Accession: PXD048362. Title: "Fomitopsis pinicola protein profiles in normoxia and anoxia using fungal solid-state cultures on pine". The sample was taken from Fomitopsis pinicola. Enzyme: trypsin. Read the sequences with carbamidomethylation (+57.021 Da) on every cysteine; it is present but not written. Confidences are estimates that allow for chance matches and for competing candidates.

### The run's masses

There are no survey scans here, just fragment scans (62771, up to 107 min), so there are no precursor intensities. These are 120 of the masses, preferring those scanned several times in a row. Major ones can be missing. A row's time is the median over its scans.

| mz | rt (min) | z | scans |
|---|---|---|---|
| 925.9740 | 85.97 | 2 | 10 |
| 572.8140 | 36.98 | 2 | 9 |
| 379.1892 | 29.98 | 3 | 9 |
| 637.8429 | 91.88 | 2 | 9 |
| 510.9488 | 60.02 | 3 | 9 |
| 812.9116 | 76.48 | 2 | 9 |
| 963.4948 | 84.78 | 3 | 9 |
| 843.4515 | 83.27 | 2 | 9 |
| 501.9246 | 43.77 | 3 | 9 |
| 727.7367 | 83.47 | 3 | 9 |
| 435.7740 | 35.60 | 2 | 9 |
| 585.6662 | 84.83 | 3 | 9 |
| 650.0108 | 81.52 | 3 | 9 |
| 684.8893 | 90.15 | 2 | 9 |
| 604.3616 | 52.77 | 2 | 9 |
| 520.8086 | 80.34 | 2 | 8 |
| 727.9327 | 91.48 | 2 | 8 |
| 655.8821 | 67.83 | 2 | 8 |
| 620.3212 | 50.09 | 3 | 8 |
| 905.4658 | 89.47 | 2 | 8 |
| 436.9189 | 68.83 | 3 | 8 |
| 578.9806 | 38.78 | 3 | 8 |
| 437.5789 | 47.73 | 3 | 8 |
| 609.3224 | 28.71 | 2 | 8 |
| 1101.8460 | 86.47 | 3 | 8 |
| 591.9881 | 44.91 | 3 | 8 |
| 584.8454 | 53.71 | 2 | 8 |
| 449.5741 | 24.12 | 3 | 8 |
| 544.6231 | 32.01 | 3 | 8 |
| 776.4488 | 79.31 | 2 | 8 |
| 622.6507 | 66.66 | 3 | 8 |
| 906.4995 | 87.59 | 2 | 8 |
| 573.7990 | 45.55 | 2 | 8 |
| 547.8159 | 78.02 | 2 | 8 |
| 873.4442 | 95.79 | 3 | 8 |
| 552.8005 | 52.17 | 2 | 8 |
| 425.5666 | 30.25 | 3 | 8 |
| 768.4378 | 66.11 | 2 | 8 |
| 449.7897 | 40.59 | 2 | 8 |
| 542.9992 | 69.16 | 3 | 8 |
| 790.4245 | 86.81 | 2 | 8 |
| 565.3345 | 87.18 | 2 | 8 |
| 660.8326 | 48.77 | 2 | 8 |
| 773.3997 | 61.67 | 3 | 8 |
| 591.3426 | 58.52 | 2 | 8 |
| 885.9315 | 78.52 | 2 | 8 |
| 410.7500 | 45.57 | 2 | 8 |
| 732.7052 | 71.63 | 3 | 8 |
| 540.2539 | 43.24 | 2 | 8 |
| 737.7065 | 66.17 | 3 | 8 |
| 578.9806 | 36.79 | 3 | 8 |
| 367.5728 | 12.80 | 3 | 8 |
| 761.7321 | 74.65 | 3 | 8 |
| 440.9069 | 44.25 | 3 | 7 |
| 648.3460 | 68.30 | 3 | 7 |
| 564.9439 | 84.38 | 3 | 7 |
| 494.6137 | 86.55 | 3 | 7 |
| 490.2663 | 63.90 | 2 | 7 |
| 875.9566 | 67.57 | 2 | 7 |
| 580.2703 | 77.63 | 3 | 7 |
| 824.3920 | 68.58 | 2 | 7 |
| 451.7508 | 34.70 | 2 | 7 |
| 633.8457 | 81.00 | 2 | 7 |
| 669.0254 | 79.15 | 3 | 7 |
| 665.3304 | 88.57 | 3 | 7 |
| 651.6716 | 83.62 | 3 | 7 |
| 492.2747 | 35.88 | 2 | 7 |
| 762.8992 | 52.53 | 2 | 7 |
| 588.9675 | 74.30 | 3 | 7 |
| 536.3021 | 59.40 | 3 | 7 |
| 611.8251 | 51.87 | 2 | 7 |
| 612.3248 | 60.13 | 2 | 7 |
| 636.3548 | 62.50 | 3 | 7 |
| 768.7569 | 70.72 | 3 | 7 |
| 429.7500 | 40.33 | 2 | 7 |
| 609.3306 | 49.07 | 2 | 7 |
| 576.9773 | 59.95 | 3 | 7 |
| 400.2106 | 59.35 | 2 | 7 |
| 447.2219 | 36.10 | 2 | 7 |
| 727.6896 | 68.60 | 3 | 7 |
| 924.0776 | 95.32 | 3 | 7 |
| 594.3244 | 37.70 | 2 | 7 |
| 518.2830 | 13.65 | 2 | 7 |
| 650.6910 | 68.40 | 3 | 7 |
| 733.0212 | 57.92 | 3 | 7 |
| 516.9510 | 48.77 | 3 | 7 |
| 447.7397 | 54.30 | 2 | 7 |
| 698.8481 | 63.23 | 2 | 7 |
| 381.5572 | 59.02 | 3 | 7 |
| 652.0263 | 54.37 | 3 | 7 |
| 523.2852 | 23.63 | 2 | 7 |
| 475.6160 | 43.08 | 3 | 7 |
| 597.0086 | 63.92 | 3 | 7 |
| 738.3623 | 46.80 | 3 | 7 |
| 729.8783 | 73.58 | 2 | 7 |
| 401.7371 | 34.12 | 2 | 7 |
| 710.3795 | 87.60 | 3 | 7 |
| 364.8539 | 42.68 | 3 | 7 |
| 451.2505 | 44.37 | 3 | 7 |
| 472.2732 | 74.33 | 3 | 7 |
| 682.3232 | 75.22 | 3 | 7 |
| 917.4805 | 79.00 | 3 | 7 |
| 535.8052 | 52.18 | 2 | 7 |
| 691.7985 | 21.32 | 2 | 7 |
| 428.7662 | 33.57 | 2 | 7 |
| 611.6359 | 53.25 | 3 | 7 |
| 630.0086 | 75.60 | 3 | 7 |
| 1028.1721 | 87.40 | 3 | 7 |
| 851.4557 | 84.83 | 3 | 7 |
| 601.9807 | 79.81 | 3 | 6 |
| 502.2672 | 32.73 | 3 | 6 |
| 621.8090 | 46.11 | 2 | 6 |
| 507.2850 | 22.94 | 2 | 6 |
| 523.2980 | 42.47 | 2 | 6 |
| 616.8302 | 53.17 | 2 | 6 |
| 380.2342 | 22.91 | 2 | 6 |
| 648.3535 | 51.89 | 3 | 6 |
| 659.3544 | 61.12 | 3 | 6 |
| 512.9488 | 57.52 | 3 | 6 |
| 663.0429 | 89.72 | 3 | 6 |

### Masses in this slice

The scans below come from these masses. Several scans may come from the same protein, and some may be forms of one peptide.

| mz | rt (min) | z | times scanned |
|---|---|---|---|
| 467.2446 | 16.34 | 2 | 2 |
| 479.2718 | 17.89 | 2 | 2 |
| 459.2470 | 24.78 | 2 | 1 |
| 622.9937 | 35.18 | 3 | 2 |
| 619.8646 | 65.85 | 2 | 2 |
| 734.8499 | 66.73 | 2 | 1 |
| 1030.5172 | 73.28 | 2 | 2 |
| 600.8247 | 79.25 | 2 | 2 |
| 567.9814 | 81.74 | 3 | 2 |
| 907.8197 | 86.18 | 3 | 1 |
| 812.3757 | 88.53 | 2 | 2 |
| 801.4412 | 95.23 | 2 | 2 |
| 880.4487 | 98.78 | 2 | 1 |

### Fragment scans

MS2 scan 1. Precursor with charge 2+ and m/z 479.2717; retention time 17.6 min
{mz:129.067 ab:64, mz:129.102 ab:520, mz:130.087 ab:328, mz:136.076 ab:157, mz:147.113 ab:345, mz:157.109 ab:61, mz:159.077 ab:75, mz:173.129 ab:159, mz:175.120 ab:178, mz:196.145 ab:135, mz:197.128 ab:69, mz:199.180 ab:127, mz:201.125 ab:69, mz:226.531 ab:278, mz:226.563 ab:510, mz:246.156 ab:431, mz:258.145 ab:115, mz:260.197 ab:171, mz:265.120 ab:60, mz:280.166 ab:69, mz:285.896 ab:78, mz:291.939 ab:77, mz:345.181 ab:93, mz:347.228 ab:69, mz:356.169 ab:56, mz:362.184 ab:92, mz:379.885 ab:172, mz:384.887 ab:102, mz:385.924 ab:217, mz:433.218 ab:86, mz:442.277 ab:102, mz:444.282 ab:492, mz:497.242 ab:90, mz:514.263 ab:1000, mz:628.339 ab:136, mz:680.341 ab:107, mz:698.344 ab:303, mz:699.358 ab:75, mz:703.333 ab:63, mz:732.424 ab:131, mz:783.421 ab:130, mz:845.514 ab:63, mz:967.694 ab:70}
ID: RLEDPSLK [secure, 99%]
Ions assigned:
129.102  y1-18
130.087  y1-17
147.113  y1
260.197  y2
347.228  y3
444.282  y4
497.242  b4-17
514.263  b4
680.341  b6-18
698.344  b6
783.421  y7-18

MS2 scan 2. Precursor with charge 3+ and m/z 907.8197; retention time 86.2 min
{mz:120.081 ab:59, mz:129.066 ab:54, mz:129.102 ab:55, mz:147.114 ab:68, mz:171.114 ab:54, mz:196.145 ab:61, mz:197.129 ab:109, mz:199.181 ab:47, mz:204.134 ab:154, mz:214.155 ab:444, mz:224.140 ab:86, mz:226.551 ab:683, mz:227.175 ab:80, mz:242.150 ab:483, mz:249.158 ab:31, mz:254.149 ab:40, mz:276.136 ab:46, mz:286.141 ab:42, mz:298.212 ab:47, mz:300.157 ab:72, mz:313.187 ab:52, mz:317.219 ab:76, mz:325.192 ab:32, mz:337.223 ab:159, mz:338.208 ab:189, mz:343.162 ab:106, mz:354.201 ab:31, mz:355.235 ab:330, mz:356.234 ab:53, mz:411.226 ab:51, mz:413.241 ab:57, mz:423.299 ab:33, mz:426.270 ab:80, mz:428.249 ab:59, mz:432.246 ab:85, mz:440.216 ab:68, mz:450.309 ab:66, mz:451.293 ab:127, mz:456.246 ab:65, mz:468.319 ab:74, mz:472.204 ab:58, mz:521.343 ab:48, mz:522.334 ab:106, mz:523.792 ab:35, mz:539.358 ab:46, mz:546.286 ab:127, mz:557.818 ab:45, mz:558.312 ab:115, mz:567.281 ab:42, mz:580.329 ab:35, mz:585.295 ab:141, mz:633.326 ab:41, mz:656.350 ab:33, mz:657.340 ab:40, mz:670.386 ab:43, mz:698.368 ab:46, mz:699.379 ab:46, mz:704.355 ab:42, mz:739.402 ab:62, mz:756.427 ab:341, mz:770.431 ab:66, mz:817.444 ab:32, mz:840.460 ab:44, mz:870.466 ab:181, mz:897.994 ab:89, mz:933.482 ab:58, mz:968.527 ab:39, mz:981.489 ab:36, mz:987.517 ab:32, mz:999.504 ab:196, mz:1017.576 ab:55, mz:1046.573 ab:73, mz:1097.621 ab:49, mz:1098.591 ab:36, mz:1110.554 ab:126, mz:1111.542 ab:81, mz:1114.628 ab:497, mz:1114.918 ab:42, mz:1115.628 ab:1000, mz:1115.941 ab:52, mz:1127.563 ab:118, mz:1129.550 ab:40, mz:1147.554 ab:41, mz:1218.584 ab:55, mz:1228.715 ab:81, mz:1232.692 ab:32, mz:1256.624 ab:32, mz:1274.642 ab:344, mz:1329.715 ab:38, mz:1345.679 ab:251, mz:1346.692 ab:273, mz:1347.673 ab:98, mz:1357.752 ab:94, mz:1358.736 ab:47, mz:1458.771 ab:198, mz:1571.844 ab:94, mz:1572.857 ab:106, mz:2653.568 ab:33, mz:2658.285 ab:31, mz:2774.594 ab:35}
ID: YISKPACIILAVTAANTDLANSDGLK as its M+2 isotope [probable, 90%]
Ions assigned:
129.102  y1-18
147.114  y1
249.158  a2
317.219  y3
432.246  y4
523.792  b9^2+
580.329  b10^2+
633.326  y6
704.355  y7
817.444  y8
933.482  b8
1046.573  b9
1129.550  y11-18
1147.554  y11
1218.584  y12
1572.857  b15

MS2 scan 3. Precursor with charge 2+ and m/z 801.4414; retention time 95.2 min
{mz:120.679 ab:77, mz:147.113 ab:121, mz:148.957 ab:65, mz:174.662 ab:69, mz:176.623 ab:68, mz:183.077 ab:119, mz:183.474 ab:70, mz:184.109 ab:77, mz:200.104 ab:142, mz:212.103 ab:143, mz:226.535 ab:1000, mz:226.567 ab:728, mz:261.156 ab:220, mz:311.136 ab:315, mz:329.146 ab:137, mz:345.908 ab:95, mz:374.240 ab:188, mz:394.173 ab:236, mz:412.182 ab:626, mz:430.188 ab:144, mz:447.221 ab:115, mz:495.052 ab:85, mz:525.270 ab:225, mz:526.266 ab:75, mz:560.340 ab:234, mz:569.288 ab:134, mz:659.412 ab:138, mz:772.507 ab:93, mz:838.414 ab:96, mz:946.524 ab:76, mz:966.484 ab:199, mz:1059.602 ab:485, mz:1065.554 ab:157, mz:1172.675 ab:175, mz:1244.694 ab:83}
ID: (ac)-GTQTIGTEIVSVINK [secure, 99%]
Ions assigned:
147.113  y1
183.077  b2-18
261.156  y2
311.136  b3-18
329.146  b3
374.240  y3
412.182  b4-18
430.188  b4
525.270  b5-18
560.340  y5
659.412  y6
772.507  y7
1059.602  y10
1172.675  y11

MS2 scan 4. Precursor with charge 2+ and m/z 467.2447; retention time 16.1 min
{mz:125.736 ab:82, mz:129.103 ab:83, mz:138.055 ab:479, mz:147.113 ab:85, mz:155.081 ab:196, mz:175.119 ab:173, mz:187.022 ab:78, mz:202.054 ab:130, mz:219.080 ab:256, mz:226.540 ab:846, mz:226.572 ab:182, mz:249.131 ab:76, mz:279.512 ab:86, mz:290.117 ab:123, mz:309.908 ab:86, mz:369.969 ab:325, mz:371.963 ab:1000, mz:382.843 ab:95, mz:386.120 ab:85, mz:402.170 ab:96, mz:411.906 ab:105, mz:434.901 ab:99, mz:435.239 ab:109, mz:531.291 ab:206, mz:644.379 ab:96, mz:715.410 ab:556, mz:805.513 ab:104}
ID: AM(ox)AIVQER [secure, 99%]
Ions assigned:
155.081  b2-64
175.119  y1
219.080  b2
290.117  b3
531.291  y4
644.379  y5
715.410  y6

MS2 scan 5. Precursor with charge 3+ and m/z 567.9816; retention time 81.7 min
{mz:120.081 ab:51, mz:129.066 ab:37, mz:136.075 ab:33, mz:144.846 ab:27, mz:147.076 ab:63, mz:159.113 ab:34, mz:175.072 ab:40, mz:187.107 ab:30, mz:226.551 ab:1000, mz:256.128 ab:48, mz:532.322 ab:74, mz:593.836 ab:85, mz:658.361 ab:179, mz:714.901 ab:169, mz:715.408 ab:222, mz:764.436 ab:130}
ID: SSVLENLVGRDFLPR [probable, 90%]
Ions assigned:
120.081  Imm-F
147.076  a2
175.072  b2
256.128  b3-18
532.322  y4
593.836  y10^2+
658.361  y11^2+
714.901  y12^2+
715.408  y12^2+ isotope
764.436  y13^2+

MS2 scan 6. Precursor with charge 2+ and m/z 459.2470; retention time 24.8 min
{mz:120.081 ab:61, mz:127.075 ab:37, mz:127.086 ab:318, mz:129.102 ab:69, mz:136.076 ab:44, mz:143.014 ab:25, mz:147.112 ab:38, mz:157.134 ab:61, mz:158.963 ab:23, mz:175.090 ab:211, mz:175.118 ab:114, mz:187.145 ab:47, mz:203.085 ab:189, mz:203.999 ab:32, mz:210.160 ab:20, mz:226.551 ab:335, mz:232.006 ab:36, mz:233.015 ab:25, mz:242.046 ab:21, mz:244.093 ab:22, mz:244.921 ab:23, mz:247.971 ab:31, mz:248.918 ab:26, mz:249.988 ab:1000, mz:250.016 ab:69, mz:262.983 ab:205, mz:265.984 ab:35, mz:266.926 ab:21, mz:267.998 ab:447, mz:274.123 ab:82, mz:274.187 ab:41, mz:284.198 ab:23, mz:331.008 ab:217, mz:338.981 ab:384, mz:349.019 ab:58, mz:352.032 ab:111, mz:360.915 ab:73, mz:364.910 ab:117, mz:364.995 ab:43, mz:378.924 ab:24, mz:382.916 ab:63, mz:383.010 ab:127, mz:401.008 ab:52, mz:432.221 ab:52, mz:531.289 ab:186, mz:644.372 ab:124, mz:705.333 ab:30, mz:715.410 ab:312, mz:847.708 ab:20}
Against scan 4, the neutral mass is about 16.00 Da lighter. The peaks in common include scan 4's y1, y4, y5 and y6. Shifted by that mass: that scan's b2 to 203.085, b3 to 274.123.
ID: AMAIVQER [secure, 99%]
Ions assigned:
175.090  a2
175.118  y1
203.085  b2
274.123  b3
284.198  internal AIV
432.221  y3
531.289  y4
644.372  y5
715.410  y6

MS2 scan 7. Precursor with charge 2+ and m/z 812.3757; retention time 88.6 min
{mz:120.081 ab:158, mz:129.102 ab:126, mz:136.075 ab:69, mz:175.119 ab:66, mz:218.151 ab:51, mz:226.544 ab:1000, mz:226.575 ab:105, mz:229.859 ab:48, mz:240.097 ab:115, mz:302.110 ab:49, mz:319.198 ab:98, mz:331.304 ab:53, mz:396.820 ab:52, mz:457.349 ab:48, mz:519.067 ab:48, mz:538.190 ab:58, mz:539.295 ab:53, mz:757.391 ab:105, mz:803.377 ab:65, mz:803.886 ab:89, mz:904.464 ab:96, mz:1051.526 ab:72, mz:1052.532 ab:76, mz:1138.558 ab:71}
ID: QQDNSFFGSFFTAK [probable, 90%]
Ions assigned:
120.081  Imm-F
129.102  y1-18
218.151  y2
240.097  b2-17
319.198  y3
757.391  y7
803.377  precursor-18^2+
803.886  precursor-18^2+ isotope
904.464  y8
1051.526  y9
1052.532  y9 isotope
1138.558  y10

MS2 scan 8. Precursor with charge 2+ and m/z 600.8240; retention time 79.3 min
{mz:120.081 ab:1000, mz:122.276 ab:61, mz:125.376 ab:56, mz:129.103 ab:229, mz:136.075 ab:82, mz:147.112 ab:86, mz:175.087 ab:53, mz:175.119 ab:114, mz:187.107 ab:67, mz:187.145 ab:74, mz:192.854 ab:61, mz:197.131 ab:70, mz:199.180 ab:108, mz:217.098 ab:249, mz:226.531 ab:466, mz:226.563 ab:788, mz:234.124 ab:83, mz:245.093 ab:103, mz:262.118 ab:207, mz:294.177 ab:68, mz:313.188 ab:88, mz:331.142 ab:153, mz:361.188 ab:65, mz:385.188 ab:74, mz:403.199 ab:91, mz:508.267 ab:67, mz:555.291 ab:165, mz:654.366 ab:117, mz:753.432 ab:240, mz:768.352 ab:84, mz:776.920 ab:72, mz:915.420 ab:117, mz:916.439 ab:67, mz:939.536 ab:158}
ID: FNSVVVNFFK [secure, 99%]
Ions assigned:
120.081  Imm-F
129.103  y1-18
147.112  y1
187.107  internal SV
234.124  a2
245.093  b2-17
262.118  b2
294.177  y2
313.188  internal VVN
331.142  b3-18
361.188  internal VNF
555.291  y4
654.366  y5
753.432  y6
939.536  y8

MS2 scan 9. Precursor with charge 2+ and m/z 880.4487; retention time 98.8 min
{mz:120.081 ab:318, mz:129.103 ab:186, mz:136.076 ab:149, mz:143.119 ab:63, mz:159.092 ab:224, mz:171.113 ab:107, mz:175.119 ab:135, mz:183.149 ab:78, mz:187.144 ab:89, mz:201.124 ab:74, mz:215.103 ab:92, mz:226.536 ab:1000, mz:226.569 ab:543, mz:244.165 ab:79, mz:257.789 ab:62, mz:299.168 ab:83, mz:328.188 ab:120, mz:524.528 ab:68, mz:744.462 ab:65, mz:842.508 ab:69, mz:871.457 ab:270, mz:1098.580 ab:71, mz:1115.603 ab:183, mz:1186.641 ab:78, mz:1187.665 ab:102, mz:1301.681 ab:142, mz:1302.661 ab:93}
ID: VDLMDAGTDVVDILAGR [probable, 90%]
Ions assigned:
175.119  y1
215.103  b2
328.188  b3
842.508  y8
1098.580  y11-17
1115.603  y11
1186.641  y12
1301.681  y13

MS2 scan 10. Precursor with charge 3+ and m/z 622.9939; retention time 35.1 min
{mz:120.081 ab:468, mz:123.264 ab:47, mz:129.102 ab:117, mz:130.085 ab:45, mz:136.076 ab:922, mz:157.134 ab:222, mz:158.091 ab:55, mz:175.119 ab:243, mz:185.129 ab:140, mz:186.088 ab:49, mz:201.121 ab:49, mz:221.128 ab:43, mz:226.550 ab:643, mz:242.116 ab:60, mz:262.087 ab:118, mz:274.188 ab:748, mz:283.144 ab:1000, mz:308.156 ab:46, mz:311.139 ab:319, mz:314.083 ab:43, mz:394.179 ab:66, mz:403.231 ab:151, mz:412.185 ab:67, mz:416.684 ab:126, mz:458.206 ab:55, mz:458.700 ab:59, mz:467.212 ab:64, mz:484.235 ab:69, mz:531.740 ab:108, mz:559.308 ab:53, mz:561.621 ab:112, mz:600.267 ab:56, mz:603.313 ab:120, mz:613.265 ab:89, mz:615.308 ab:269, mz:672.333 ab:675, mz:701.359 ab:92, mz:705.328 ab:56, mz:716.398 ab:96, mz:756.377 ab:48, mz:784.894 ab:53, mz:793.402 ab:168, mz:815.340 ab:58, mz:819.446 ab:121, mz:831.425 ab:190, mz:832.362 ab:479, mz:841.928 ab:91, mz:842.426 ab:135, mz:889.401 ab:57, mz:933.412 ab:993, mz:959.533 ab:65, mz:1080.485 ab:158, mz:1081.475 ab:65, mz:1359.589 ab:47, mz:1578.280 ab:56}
ID: LAPGQVNNNKDLDVDVR [secure, 99%]
Ions assigned:
157.134  a2
158.091  y1-17
175.119  y1
185.129  b2
274.188  y2
561.621  y15^3+
603.313  y5
716.398  y6
756.377  y13-17^2+
784.894  y14-17^2+
793.402  y14^2+
831.425  y7
841.928  y15^2+
842.426  y15^2+ isotope
Probable co-eluting peptide: YFTCGPDEVR [z=2] - b2 311.139, y3 403.231, b3 412.185, y5 615.308, y6 672.333, y7 832.362, y8 933.412, y9 1080.485

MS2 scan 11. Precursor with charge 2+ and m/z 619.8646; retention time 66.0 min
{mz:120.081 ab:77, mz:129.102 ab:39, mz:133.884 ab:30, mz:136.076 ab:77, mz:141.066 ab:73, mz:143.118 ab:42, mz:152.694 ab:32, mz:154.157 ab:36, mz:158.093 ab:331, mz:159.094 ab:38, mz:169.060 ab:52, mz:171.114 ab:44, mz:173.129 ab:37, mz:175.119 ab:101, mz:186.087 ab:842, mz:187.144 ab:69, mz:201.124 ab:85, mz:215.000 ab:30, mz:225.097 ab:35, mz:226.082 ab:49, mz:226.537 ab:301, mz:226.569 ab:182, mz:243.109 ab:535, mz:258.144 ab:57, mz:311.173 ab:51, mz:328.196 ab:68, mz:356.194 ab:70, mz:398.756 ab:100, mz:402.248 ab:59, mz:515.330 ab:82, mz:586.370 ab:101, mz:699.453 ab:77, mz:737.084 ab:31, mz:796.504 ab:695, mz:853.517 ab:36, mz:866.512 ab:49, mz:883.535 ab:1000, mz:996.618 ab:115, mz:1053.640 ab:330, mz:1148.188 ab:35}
ID: NAGISPLAINLR [secure, 99%]
Ions assigned:
143.118  internal GI-28
158.093  a2
169.060  b2-17
171.114  internal GI
173.129  internal IS-28
175.119  y1
186.087  b2
201.124  internal IS
225.097  b3-18
226.082  b3-17
243.109  b3
258.144  internal GIS
328.196  a4
356.194  b4
398.756  y7^2+
402.248  y3
515.330  y4
586.370  y5
699.453  y6
796.504  y7
866.512  y8-17
883.535  y8
996.618  y9
1053.640  y10

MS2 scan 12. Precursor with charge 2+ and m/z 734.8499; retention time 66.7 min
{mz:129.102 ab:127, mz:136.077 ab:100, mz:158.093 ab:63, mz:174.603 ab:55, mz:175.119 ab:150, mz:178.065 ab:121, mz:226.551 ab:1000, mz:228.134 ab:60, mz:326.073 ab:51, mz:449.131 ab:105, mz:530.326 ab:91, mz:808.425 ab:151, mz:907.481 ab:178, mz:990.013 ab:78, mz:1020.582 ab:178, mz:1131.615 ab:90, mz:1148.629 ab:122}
ID: CCQLVYDELIR [secure, 99%]
Ions assigned:
136.077  Imm-Y
158.093  y1-17
175.119  y1
449.131  b3
530.326  y4
808.425  y6
907.481  y7
1020.582  y8
1131.615  y9-17
1148.629  y9

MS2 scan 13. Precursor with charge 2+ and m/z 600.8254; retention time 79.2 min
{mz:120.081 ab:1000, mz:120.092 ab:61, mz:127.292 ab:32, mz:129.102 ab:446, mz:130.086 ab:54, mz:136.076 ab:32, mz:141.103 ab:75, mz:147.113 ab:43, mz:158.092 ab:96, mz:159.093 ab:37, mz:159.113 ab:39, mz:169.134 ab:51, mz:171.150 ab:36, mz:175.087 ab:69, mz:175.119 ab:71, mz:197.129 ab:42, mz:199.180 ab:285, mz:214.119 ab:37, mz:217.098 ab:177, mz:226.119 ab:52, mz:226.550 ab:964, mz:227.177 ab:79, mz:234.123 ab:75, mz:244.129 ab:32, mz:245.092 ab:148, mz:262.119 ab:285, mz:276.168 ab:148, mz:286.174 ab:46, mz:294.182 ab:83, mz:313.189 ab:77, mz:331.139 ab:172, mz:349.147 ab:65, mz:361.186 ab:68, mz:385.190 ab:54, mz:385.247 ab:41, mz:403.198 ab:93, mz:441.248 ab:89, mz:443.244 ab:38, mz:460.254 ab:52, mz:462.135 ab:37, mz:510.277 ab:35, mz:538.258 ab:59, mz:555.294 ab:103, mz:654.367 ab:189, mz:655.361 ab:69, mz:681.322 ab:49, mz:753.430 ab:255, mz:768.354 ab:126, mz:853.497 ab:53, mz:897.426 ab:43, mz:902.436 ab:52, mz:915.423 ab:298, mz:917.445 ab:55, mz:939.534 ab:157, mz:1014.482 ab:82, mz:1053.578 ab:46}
The same precursor as scan 8 and at about the same time. The peaks in common include scan 8's b2, y1, y2, y4, y5, y6 and y8.
ID: FNSVVVNFFK [secure, 99%]
Ions assigned:
120.081  Imm-F
129.102  y1-18
130.086  y1-17
147.113  y1
214.119  internal VN
234.123  a2
245.092  b2-17
262.119  b2
286.174  internal SVV
294.182  y2
313.189  internal VVN
331.139  b3-18
349.147  b3
361.186  internal VNF
385.247  internal SVVV
441.248  y3
460.254  internal VVNF
538.258  y4-17
555.294  y4
654.367  y5
753.430  y6
939.534  y8
1053.578  y9

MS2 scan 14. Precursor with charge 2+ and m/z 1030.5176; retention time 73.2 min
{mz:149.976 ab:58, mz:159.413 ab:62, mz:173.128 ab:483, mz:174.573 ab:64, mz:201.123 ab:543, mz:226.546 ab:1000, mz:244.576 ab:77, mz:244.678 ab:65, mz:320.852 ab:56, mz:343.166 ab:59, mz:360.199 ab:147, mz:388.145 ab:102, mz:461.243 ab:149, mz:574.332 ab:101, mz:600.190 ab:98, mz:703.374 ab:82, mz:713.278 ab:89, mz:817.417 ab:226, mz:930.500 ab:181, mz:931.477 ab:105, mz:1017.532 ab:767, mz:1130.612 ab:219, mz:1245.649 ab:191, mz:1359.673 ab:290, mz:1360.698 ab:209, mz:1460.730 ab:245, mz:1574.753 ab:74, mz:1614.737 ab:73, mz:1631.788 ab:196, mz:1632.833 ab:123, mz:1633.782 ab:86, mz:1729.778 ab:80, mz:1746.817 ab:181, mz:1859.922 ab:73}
ID: TVIDGNTNDISLNELTGGAR [secure, 99%]
Ions assigned:
173.128  a2
201.123  b2
343.166  y4-17
360.199  y4
388.145  internal DGNT
461.243  y5
574.332  y6
703.374  y7
817.417  y8
930.500  y9
1017.532  y10
1130.612  y11
1245.649  y12
1359.673  y13
1460.730  y14
1574.753  y15
1631.788  y16
1729.778  y17-17
1746.817  y17
1859.922  y18

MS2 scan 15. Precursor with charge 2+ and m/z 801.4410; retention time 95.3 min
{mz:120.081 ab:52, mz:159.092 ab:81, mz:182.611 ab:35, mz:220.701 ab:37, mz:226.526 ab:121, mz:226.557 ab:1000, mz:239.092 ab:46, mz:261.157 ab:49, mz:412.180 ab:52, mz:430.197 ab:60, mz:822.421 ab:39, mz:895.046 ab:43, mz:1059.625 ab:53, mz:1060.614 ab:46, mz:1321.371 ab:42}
Same precursor as scan 3 and at about the same time. The peaks in common include scan 3's b4, y2 and y10.
ID: (ac)-GTQTIGTEIVSVINK [uncertain, 60%]; else something else [uncertain, 40%]
Ions assigned:
261.157  y2
412.180  b4-18
430.197  b4
1059.625  y10

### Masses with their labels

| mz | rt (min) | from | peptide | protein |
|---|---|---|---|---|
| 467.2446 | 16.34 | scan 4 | AM(ox)AIVQER | Vacuolar protein sorting-associated protein 1 (S8E045) |
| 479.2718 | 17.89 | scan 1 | RLEDPSLK | Vacuolar protein sorting-associated protein 1 (S8E045) |
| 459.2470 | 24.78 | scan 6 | AMAIVQER | Vacuolar protein sorting-associated protein 1 (S8E045) |
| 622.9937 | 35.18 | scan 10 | LAPGQVNNNKDLDVDVR | Vacuolar protein sorting-associated protein 1 (S8E045) |
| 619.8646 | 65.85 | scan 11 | NAGISPLAINLR | Vacuolar protein sorting-associated protein 1 (S8E045) |
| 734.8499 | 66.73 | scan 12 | CCQLVYDELIR | Vacuolar protein sorting-associated protein 1 (S8E045) |
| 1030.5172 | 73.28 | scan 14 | TVIDGNTNDISLNELTGGAR | Vacuolar protein sorting-associated protein 1 (S8E045) |
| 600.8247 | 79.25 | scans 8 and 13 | FNSVVVNFFK | Vacuolar protein sorting-associated protein 1 (S8E045) |
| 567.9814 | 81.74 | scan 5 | SSVLENLVGRDFLPR | Vacuolar protein sorting-associated protein 1 (S8E045) |
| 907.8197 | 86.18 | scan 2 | YISKPACIILAVTAANTDLANSDGLK as its M+2 isotope | Vacuolar protein sorting-associated protein 1 (S8E045) |
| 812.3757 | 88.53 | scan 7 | QQDNSFFGSFFTAK | Vacuolar protein sorting-associated protein 1 (S8E045) |
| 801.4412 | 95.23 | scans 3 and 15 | (ac)-GTQTIGTEIVSVINK | Vacuolar protein sorting-associated protein 1 (S8E045) |
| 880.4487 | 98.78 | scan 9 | VDLMDAGTDVVDILAGR | Vacuolar protein sorting-associated protein 1 (S8E045) |

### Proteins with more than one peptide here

- Scans 1, 2, 3, 4, 5, 6, 7, 8, 9, 10, 11, 12, 13 and 14: 12 peptides of Vacuolar protein sorting-associated protein 1 (FOMPIDRAFT_1051435, S8E045, Fomitopsis schrenkii). These scans cover residues 2-16, 47-61, 134-145, 185-210, 229-245, 361-380, 438-456, 478-487, 521-528 and 544-574 of its 692 residues. Scan 15 may belong here too.